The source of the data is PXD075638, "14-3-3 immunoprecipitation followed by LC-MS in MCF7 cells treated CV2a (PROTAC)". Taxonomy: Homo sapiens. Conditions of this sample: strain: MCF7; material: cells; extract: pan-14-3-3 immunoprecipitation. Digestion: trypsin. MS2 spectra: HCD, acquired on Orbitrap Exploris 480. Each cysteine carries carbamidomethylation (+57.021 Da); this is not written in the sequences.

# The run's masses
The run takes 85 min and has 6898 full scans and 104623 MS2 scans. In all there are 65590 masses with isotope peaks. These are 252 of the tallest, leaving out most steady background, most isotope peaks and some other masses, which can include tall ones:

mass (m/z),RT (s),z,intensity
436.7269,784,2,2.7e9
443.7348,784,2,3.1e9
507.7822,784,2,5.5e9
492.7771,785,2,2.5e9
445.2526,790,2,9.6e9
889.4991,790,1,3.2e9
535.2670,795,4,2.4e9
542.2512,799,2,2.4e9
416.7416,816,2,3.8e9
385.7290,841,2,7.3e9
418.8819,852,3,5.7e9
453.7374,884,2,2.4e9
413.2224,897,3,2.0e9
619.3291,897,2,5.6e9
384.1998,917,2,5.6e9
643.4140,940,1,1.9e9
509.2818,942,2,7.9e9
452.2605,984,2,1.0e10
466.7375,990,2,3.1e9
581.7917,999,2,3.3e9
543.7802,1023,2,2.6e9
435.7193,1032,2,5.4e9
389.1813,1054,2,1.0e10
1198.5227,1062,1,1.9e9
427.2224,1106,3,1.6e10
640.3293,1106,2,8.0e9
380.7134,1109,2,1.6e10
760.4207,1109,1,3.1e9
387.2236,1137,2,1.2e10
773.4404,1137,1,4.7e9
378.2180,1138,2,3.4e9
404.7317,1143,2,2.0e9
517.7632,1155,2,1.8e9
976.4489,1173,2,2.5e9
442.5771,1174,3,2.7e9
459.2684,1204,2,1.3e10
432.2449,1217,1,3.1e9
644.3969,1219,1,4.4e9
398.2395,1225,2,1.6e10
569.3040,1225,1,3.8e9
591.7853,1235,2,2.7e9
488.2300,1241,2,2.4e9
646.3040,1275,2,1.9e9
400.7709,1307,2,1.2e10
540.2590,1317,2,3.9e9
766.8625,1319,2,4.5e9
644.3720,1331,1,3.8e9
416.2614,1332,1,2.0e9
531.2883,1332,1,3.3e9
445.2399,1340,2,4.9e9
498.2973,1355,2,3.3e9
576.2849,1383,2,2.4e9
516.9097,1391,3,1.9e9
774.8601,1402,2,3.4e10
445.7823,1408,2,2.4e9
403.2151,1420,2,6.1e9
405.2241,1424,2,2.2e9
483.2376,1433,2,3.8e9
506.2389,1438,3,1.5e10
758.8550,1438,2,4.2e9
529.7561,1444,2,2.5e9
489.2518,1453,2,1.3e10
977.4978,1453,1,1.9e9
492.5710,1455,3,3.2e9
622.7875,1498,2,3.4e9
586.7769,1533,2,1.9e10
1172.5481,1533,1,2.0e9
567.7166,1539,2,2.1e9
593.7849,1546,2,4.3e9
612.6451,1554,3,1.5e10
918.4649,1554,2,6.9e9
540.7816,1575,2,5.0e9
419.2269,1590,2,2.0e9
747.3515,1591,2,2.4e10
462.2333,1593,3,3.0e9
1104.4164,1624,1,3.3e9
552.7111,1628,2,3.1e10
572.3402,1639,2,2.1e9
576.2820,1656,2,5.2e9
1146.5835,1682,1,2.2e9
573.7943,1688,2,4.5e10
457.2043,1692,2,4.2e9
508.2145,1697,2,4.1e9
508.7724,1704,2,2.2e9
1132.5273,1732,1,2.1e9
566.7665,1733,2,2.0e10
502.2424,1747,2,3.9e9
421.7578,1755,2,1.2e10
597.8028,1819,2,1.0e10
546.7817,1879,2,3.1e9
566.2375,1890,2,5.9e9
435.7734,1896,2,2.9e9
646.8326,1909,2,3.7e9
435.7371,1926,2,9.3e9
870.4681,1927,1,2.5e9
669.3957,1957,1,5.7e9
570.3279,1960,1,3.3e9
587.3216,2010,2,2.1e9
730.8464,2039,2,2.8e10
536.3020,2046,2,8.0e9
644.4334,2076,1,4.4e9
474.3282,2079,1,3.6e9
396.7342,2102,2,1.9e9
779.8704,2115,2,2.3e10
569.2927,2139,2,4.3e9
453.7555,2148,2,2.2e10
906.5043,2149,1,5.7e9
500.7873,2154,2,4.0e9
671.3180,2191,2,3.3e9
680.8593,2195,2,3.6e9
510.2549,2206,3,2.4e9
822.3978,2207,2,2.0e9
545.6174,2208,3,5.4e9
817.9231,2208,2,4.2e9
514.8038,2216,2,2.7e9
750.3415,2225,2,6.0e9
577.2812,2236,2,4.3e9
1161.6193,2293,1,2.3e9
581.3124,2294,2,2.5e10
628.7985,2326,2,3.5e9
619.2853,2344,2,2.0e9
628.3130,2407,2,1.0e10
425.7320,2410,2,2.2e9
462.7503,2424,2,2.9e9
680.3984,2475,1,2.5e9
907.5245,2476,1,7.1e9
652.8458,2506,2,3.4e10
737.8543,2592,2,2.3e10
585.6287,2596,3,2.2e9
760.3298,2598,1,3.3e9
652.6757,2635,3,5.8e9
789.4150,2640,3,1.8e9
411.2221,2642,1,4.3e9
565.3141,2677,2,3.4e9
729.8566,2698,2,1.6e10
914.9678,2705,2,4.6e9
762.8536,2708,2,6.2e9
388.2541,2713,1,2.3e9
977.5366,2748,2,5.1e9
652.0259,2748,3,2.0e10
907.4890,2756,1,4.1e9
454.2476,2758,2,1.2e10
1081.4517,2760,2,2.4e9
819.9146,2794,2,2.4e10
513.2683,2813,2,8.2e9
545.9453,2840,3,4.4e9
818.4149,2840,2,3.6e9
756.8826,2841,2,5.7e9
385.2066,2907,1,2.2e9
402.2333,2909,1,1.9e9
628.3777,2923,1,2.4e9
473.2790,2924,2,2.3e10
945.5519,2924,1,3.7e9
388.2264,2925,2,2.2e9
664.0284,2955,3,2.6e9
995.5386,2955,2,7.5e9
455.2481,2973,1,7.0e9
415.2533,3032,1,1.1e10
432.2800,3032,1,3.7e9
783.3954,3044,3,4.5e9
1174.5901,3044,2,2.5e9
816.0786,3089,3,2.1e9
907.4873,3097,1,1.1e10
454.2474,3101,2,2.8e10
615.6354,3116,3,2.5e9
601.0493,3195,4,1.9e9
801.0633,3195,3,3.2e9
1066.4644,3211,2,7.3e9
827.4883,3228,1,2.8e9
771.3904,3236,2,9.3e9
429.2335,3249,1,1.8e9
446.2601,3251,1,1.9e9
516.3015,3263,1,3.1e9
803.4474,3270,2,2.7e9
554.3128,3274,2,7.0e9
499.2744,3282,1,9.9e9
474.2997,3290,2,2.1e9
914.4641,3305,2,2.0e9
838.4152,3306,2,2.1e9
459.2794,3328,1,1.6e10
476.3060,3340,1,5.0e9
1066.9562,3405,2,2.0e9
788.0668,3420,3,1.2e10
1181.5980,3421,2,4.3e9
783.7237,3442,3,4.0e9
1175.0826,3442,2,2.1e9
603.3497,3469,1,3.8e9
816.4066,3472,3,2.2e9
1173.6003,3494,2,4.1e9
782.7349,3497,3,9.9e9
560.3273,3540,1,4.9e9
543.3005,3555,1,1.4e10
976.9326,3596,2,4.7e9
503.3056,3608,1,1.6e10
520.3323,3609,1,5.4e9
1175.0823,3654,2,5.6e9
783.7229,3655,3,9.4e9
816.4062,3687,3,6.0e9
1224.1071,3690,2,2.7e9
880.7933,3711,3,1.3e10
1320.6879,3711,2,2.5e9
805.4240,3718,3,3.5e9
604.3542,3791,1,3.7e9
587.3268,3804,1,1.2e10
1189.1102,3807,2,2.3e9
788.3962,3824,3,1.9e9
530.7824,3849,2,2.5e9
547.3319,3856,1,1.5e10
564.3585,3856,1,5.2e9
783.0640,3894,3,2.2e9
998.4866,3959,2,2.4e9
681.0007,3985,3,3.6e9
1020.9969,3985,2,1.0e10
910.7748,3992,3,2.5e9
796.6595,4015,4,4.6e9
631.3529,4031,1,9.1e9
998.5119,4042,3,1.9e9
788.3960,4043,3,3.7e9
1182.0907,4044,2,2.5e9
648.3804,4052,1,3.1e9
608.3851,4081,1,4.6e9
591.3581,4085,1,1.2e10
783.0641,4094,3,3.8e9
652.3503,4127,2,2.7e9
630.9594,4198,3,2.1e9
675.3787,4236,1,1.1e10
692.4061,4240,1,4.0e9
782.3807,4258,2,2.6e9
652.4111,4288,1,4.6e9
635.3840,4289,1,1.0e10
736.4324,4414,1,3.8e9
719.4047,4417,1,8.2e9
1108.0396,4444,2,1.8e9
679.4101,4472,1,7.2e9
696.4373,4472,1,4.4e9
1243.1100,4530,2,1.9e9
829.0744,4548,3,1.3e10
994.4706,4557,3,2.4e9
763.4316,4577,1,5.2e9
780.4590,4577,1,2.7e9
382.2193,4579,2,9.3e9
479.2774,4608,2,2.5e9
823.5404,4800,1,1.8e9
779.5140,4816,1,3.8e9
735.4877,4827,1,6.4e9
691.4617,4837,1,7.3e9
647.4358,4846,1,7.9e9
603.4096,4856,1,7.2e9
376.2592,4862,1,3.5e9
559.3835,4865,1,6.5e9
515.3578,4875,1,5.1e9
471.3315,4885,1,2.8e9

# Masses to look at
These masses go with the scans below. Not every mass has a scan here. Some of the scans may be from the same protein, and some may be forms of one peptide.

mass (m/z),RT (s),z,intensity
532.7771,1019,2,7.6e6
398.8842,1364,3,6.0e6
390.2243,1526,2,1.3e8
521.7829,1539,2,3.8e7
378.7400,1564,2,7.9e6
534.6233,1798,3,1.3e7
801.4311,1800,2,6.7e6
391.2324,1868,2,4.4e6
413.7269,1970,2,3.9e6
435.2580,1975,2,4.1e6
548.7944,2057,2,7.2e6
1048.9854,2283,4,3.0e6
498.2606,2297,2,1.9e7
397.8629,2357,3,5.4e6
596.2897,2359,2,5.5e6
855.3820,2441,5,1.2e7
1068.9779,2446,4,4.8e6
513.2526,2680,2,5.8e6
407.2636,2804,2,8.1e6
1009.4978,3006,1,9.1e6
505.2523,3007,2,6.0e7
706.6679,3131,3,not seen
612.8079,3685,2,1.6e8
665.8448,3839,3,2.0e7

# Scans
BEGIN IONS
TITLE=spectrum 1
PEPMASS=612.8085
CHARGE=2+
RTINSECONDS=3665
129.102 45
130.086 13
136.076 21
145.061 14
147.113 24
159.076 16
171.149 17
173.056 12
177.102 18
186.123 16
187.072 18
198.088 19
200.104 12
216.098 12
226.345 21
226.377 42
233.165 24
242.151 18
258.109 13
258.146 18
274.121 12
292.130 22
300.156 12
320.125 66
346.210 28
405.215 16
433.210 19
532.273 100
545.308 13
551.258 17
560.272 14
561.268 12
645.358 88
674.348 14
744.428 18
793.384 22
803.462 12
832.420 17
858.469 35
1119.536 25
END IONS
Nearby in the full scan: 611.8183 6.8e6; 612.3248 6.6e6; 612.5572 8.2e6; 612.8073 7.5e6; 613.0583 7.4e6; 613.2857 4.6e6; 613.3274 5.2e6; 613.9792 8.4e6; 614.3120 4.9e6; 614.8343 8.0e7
Annotation:
y1-H2O 129.102
y1-NH3 130.086
y1 147.113
b4 551.258
y5 561.268
y6 674.348
b6 793.384
b7-H2O 832.420
Best candidate: QREHLEGNNK (prob. 90%)

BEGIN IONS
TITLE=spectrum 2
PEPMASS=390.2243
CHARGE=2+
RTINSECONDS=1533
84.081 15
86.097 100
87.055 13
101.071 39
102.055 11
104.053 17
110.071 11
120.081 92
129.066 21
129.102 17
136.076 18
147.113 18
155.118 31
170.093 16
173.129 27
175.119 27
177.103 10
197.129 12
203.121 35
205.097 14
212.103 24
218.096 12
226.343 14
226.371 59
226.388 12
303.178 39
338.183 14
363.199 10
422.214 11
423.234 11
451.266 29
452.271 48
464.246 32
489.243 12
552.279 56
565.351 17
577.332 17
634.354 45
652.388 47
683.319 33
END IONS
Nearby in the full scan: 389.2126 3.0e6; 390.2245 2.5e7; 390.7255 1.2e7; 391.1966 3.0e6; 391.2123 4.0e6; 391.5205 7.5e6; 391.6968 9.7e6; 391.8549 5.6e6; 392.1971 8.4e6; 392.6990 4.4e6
Annotation:
Imm-L/I 86.097
a2 101.071
b2 129.066
Imm-Y 136.076
y1 175.119
y2 338.183
y3 451.266
y5-NH3 634.354
Best candidate: GASLIYR (prob. 60%) or GASLLYR (prob. 20%) or SLGALYR (prob. 10%)

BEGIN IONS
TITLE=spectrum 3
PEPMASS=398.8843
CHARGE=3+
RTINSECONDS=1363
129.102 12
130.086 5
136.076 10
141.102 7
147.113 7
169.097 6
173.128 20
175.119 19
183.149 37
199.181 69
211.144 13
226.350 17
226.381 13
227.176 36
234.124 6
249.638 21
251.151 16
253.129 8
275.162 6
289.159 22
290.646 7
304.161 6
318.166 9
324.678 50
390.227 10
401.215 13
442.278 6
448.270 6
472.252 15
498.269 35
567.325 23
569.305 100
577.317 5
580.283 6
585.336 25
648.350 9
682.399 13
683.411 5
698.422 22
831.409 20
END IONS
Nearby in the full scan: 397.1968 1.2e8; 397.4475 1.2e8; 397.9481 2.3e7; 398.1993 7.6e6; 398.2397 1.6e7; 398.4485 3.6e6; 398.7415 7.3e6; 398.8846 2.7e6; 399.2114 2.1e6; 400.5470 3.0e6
Annotation:
y1-H2O 129.102
y1-NH3 130.086
y1 147.113
a2 199.181
b2 227.176
y7 831.409
Best candidate: LLHPSLEEEK (prob. 30%) or none of these (prob. 70%)

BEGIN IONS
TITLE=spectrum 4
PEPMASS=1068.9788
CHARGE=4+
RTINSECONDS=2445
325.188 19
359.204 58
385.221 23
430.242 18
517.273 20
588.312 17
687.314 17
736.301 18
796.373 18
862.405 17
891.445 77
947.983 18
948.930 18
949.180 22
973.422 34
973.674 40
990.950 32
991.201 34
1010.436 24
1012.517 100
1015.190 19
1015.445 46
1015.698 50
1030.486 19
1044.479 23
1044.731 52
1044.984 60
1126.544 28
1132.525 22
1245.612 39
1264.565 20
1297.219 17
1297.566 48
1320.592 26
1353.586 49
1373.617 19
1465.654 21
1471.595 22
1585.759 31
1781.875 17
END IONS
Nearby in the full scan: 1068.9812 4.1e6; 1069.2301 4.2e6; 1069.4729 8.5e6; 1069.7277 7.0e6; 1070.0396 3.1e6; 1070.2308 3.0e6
Annotation:
y3 385.221
y12-H3PO4^2+ 687.314
y12^2+ 736.301
y37^4+ 1015.190
y37^4+ iso1 1015.445
y37^4+ iso2 1015.698
prec-H3PO4^4+ 1044.479
prec-H3PO4^4+ iso1 1044.731
prec-H3PO4^4+ iso2 1044.984
b12 1132.525
b13 1245.612
y35^3+ 1297.219
y12-H3PO4 1373.617
y26-H3PO4^2+ 1465.654
y12 1471.595
Best candidate: SKPAPSESAGYGIPLKDGDEKTDEEAEGPYS[Phospho]DNEMLTHK (prob. 55%) or none of these (prob. 45%)

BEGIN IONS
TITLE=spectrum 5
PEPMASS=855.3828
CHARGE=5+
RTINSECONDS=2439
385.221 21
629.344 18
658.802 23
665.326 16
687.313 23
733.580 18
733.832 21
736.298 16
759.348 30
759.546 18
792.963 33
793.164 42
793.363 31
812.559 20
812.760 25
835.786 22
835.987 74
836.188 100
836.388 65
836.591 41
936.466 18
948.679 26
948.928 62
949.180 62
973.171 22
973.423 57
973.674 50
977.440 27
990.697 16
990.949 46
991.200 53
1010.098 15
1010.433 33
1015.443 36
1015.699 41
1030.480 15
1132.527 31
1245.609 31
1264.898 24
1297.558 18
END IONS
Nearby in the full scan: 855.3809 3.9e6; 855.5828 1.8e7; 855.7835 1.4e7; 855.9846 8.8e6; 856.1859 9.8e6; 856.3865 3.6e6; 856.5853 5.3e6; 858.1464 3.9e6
Annotation:
y3 385.221
y5 629.344
y11-H3PO4^2+ 658.802
y12-H3PO4^2+ 687.313
y12^2+ 736.298
prec-H3PO4^5+ 835.786
prec-H3PO4^5+ iso1 835.987
prec-H3PO4^5+ iso2 836.188
prec-H3PO4^5+ iso3 836.388
y26^3+ 1010.098
y26^3+ iso1 1010.433
b12 1132.527
b13 1245.609
Best candidate: SKPAPSESAGYGIPLKDGDEKTDEEAEGPYS[Phospho]DNEMLTHK (prob. 55%) or none of these (prob. 45%)

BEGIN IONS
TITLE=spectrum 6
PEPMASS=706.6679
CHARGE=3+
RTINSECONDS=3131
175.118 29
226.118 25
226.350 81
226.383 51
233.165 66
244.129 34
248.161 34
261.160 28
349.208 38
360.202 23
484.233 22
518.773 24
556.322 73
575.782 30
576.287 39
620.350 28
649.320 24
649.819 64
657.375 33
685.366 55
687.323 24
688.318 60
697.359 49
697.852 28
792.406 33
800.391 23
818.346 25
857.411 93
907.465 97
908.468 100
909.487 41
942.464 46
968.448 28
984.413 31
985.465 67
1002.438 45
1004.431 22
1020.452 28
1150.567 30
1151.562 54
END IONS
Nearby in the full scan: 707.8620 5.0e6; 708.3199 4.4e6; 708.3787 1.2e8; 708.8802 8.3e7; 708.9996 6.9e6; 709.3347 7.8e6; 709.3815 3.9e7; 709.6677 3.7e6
Annotation:
y1 175.118
y3 360.202
y9-H2O^2+ 484.233
y5 556.322
y6 685.366
y7 800.391
b7 818.346
y8 857.411
y17^2+ 942.464
y9-NH3 968.448
y9 985.465
b9-H2O 1002.438
b9 1020.452
Best candidate: SFSMHDLTTIQGDEPVGQR (prob. 99%)

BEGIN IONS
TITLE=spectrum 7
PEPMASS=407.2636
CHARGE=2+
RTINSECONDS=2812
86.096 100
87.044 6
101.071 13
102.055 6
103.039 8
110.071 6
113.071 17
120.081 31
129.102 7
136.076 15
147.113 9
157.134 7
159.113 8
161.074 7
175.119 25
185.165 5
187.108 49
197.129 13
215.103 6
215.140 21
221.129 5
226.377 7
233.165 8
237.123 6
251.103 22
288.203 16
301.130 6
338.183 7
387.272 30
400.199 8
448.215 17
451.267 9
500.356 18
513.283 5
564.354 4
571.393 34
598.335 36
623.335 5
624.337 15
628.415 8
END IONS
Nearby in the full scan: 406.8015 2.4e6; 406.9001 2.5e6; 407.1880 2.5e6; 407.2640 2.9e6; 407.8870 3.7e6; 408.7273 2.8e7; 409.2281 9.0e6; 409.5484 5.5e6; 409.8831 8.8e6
Annotation:
Imm-L/I 86.096
a1 102.055
y1 175.119
a2 215.140
y2 288.203
y3 387.272
y4 500.356
y5 571.393
Best candidate: ELALVIR (prob. 98%)

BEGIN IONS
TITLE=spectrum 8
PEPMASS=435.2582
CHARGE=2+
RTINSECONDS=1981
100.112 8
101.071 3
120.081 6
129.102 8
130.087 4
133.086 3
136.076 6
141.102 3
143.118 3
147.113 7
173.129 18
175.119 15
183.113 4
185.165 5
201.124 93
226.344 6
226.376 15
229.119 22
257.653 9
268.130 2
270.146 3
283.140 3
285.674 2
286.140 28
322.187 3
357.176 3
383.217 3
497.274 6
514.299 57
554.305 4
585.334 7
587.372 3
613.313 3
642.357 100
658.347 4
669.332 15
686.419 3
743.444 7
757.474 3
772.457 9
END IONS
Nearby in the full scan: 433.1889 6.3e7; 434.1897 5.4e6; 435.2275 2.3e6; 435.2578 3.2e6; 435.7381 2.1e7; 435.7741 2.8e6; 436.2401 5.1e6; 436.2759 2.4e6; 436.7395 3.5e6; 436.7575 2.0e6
Annotation:
Imm-Q 101.071
y1-H2O 129.102
y1-NH3 130.087
y1 147.113
b3 283.140
y5-NH3^2+ 285.674
y5 587.372
y7 772.457
Best candidate: PGQLDVLK (prob. 40%) or none of these (prob. 60%)

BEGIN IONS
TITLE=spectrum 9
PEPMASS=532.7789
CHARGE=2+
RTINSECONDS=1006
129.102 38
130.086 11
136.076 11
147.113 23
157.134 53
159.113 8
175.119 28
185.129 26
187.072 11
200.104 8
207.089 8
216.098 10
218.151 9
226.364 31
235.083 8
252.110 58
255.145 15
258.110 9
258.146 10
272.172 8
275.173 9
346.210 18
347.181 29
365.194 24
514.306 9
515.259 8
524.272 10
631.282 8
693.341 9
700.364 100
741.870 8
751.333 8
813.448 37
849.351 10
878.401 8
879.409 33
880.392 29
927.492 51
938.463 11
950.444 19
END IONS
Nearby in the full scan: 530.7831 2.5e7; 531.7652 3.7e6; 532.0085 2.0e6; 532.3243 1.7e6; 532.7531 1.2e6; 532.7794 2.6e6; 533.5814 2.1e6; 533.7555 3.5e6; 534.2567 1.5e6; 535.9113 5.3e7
Annotation:
y1 175.119
b3 252.110
b4-H2O 347.181
b4 365.194
y6 700.364
y7 813.448
Best candidate: GHGLAPDLER (prob. 30%) or QELESMKAK as its M+1 isotope (prob. 15%) or GHGALPDLER (prob. 10%) or none of these (prob. 45%)

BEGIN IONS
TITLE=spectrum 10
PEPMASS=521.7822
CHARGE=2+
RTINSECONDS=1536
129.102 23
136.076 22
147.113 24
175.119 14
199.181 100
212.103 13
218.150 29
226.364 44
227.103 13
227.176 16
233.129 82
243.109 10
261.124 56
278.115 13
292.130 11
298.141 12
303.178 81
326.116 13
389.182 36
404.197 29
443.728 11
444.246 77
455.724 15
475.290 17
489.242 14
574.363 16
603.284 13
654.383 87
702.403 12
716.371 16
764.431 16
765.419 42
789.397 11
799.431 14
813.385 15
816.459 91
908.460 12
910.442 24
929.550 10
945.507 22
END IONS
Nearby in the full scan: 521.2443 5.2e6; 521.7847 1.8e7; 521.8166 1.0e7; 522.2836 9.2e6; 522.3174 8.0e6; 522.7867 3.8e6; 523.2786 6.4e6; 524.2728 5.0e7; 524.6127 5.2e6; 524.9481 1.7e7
Annotation:
y1-H2O 129.102
Imm-Y 136.076
y1 147.113
y2 218.150
internal PE 227.103
a2 233.129
b2 261.124
internal YQ 292.130
internal PEA 298.141
b3 389.182
y4 444.246
y6 654.383
y7-H2O 764.431
y7-NH3 765.419
y8 945.507
Best candidate: PYQPLPEAK (prob. 99%)

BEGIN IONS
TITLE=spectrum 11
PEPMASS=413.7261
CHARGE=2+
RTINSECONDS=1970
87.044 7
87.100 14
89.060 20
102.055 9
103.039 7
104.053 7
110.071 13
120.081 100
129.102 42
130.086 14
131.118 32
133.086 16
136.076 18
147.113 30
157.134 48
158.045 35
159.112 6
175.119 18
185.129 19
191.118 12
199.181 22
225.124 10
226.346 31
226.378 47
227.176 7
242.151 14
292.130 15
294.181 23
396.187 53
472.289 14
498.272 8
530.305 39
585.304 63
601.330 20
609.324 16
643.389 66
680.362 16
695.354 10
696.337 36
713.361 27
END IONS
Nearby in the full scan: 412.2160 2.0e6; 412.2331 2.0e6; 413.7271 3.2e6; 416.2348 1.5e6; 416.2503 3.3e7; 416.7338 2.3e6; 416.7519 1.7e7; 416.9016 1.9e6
Annotation:
Imm-F 120.081
y1-H2O 129.102
y1-NH3 130.086
y1 147.113
b2-NH3 225.124
b2 242.151
internal SGF 292.130
y2 294.181
y4 498.272
y5 585.304
y6-H2O 695.354
y6-NH3 696.337
y6 713.361
Best candidate: IQSGFFK (prob. 99%)

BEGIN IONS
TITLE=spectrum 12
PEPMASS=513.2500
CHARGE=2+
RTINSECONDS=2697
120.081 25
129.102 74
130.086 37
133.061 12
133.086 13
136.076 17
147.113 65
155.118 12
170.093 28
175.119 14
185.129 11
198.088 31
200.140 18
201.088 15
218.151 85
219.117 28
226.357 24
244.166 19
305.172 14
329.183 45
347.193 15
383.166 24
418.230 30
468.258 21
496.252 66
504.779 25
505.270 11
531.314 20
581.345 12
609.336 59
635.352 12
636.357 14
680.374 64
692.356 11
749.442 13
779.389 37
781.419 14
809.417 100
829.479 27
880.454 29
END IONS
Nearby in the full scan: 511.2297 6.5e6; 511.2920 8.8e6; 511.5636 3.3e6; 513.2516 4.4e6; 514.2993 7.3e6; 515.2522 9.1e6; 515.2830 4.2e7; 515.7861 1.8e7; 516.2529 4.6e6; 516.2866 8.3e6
Annotation:
y1 175.119
a2 219.117
y5 692.356
y6 779.389
Best candidate: M[Oxidation]VSWMISR (prob. 90%)

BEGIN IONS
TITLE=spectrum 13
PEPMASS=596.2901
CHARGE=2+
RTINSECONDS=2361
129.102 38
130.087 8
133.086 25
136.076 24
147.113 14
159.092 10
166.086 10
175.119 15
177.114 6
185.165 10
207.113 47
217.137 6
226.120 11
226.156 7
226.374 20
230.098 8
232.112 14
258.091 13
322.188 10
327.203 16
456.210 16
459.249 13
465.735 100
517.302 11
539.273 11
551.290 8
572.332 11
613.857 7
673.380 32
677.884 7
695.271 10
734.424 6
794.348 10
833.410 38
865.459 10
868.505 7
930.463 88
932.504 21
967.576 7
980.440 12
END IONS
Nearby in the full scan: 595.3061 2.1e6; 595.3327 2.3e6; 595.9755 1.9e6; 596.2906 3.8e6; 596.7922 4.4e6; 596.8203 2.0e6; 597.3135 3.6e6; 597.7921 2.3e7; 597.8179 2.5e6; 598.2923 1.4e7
Annotation:
y1 175.119
internal PC-CO 230.098
internal PC 258.091
y2 322.188
y3 459.249
y7^2+ 465.735
y8^2+ 539.273
y4 572.332
y5 673.380
y6 833.410
y7 930.463
Best candidate: GGFPCTLHFR (prob. 99%)

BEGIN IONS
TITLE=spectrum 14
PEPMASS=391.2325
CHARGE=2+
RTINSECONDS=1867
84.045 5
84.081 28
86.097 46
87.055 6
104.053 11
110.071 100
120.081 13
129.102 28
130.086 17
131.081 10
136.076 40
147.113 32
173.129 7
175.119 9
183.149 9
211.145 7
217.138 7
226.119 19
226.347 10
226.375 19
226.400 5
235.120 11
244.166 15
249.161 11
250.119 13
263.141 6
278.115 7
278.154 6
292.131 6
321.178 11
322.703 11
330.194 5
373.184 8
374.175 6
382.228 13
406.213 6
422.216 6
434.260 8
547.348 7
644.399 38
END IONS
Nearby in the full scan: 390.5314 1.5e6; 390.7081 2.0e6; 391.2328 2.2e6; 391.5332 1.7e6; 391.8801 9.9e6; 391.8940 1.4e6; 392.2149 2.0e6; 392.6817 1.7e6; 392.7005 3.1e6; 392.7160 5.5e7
Annotation:
Imm-K-NH3 84.081
Imm-L/I 86.097
Imm-H 110.071
y1-H2O 129.102
y1-NH3 130.086
y1 147.113
internal PL-CO 183.149
internal PL 211.145
b2 235.120
y3 321.178
y6^2+ 322.703
b3-H2O 330.194
prec-H2O^2+ 382.228
y4 434.260
y5 547.348
y6 644.399
Best candidate: HPLLSSK (prob. 95%)

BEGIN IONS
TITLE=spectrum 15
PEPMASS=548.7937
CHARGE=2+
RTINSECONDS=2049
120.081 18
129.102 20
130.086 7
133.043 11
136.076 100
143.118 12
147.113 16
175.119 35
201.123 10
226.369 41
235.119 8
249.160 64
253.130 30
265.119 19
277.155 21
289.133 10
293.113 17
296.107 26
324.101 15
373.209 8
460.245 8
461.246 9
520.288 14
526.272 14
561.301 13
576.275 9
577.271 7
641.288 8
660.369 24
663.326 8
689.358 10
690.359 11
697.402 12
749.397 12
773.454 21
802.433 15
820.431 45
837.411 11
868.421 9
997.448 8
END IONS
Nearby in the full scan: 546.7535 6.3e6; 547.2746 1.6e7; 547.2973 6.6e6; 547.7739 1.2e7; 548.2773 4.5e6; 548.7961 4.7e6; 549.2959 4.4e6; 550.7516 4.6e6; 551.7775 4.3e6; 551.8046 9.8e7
Annotation:
Imm-Y 136.076
y2-H2O 235.119
a2 249.160
y2 253.130
b2 277.155
y5 520.288
y7 749.397
y8 820.431
Best candidate: YIATQGPLPH (prob. 80%) or none of these (prob. 20%)

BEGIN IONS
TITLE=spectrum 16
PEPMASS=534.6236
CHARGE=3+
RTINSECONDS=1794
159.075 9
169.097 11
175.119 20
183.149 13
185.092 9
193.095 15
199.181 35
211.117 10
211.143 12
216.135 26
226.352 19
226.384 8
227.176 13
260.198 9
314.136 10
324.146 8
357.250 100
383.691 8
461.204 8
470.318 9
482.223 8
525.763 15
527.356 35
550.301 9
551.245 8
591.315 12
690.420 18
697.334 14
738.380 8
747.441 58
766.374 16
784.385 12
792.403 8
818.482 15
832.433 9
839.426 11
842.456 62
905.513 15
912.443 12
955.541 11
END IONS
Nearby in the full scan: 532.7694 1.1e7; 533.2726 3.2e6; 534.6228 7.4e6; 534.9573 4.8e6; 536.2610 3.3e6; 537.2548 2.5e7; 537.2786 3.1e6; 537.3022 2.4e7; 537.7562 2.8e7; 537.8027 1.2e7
Annotation:
internal SA 159.075
internal PA 169.097
internal IP-CO 183.149
internal PS 185.092
internal IP 211.143
b2 216.135
y2 260.198
internal PSE 314.136
y3 357.250
b8-H2O^2+ 383.691
internal PAPSE 482.223
y5 527.356
b6-H2O 550.301
y6 690.420
y7 747.441
b8-H2O 766.374
b8 784.385
y8 818.482
y9 905.513
b10 912.443
Best candidate: SKPAPSESAGYGIPLK (prob. 99%)

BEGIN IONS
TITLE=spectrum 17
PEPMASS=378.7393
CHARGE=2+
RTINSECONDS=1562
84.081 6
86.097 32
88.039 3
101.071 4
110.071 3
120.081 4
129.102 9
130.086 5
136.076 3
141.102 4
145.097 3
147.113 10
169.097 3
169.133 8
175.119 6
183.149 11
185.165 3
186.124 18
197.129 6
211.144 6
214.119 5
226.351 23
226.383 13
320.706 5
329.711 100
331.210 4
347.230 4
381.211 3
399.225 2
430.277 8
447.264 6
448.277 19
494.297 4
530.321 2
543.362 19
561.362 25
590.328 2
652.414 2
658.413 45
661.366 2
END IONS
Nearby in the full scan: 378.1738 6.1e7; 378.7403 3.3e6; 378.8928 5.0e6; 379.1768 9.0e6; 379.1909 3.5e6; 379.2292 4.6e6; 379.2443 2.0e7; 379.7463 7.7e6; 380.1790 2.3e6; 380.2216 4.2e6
Annotation:
Imm-L/I 86.097
y1 175.119
a2 186.124
b2 214.119
y3 331.210
y4 430.277
y5 543.362
Best candidate: NVLVVGR (prob. 98%)

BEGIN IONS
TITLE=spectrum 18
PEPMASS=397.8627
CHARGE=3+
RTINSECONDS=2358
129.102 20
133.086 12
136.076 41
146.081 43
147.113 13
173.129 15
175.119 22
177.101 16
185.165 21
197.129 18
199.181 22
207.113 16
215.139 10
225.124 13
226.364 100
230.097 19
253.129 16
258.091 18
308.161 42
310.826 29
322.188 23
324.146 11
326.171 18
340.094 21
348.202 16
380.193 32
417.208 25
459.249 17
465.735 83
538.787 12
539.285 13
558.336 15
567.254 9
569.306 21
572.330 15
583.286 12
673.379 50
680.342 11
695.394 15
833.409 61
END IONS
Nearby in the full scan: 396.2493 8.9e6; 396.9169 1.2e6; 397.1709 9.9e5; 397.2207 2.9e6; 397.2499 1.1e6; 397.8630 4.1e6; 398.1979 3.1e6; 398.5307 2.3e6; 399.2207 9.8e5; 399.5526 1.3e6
Same neutral mass as scan 13, at another charge and at about the same time. The peaks in common include that scan's y1, y2, y3, y4, y5, y6 and y7^2+.
Annotation:
y1 175.119
y7^3+ 310.826
y2 322.188
y6^2+ 417.208
y3 459.249
y7^2+ 465.735
y4 572.330
y5 673.379
y6 833.409
Best candidate: GGFPCTLHFR (prob. 99%)

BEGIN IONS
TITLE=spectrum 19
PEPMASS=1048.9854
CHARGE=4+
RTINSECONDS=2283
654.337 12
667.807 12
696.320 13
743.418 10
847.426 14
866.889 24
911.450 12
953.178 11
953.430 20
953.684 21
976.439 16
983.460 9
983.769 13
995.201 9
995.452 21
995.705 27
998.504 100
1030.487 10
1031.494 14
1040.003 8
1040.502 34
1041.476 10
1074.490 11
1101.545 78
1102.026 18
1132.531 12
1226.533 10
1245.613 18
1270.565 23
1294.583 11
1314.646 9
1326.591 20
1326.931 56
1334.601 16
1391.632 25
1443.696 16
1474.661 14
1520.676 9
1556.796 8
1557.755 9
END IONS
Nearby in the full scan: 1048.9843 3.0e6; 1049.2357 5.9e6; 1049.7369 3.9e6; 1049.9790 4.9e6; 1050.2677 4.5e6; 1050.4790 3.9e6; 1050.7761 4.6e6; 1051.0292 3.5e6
Annotation:
y11^2+ 667.807
y12^2+ 696.320
y26^3+ 983.460
y37^4+ 995.201
y37^4+ iso1 995.452
y37^4+ iso2 995.705
b30^3+ 1040.502
y9 1074.490
b12 1132.531
b13 1245.613
y35^3+ 1270.565
y37^3+ 1326.591
y37^3+ iso1 1326.931
y11 1334.601
y12 1391.632
y26^2+ 1474.661
y13 1520.676
Best candidate: SKPAPSESAGYGIPLKDGDEKTDEEAEGPYSDNEMLTHK (prob. 60%) or none of these (prob. 40%)

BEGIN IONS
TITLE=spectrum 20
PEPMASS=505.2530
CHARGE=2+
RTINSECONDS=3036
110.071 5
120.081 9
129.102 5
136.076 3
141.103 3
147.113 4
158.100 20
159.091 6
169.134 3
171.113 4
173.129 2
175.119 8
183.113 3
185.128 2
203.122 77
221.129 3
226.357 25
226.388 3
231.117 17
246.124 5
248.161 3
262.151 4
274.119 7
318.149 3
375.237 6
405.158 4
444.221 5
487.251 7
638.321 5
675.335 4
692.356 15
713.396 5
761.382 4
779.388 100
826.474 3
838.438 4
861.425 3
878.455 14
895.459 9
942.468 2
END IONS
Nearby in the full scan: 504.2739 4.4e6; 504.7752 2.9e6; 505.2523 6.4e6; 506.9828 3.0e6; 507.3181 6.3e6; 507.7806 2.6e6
Relative to scan 12, this peptide measures about 15.99 Da lighter. Recurring here: that scan's y1, y5 and y6.
Annotation:
Imm-W 159.091
y1 175.119
a2 203.122
b2 231.117
internal SW-CO 246.124
y2 262.151
internal SW 274.119
b3 318.149
y3 375.237
internal SWM 405.158
y5-NH3 675.335
y5 692.356
y6-H2O 761.382
y6 779.388
y7-NH3 861.425
y7 878.455
Best candidate: MVSWMISR (prob. 99%)

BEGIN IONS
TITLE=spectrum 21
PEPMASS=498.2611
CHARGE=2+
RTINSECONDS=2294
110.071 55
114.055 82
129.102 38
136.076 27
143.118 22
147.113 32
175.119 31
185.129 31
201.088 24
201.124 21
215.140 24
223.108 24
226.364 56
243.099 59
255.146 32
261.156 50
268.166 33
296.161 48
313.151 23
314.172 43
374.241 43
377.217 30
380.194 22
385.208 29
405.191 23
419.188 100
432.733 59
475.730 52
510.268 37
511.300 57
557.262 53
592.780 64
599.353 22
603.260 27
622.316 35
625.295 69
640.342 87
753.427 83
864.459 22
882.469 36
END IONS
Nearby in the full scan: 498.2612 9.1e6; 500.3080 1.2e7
Annotation:
Imm-H 110.071
b1 114.055
y1-H2O 129.102
y1 147.113
b2 243.099
y3 261.156
y4 374.241
y7^2+ 377.217
internal LEH 380.194
y8-H2O^2+ 432.733
y5 511.300
y6 640.342
y7 753.427
y8-H2O 864.459
y8 882.469
Best candidate: [Acetyl]-AELEHLGGK (prob. 99%)

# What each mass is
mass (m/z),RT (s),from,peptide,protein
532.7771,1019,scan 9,GHGLAPDLER (only a guess),-
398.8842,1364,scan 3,LLHPSLEEEK (only a guess),"RPS27L, if the peptide is right"
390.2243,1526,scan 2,GASLIYR (uncertain),"REEP3 (or a close relative), if the peptide is right"
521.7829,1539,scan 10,PYQPLPEAK,REEP3
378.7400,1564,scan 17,NVLVVGR,SH3BP4
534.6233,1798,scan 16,SKPAPSESAGYGIPLK,REEP3
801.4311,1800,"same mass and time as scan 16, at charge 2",SKPAPSESAGYGIPLK,REEP3
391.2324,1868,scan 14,HPLLSSK,REEP3
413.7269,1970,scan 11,IQSGFFK,PPP1R12B
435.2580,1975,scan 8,PGQLDVLK (only a guess),"PTPMT1, if the peptide is right"
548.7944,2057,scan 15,YIATQGPLPH (uncertain),"PTPN3 (or a close relative), if the peptide is right"
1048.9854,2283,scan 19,SKPAPSESAGYGIPLKDGDEKTDEEAEGPYSDNEMLTHK (uncertain),"REEP3, if the peptide is right"
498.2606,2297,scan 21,[Acetyl]-AELEHLGGK,PPP1R12B
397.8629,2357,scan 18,GGFPCTLHFR,PTPN3
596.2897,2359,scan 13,GGFPCTLHFR,PTPN3
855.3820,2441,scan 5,SKPAPSESAGYGIPLKDGDEKTDEEAEGPYS[Phospho]DNEMLTHK (uncertain),"REEP3, if the peptide is right"
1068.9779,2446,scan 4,SKPAPSESAGYGIPLKDGDEKTDEEAEGPYS[Phospho]DNEMLTHK (uncertain),"REEP3, if the peptide is right"
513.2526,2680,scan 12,M[Oxidation]VSWMISR,REEP3
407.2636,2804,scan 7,ELALVIR,PTPN3 (or a close relative)
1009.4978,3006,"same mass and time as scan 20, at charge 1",MVSWMISR,REEP3
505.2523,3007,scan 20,MVSWMISR,REEP3
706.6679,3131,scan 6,SFSMHDLTTIQGDEPVGQR,REEP3
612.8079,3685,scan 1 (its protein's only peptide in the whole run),QREHLEGNNK,SCN3A (rests on one peptide)
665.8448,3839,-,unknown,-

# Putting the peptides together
- Scans 6, 10, 12, 14, 16 and 20: 5 peptides of Receptor expression-enhancing protein 3 (REEP3, Q6NUK4). These scans cover residues 1-8, 93-99, 150-177 and 180-195 of its 255 residues. Scans 2, 4, 5 and 19 may belong here too.
- Scans 7, 13 and 18: 2 peptides of Tyrosine-protein phosphatase non-receptor type 3 (PTPN3, P26045). These scans cover residues 97-106 and 589-595 of its 913 residues. 1 of the peptides could also come from a close relative. Scan 15 may belong here too.
- Scans 11 and 21: 2 peptides of Protein phosphatase 1 regulatory subunit 12B (PPP1R12B, O60237). These scans cover residues 2-10 and 327-333 of its 982 residues.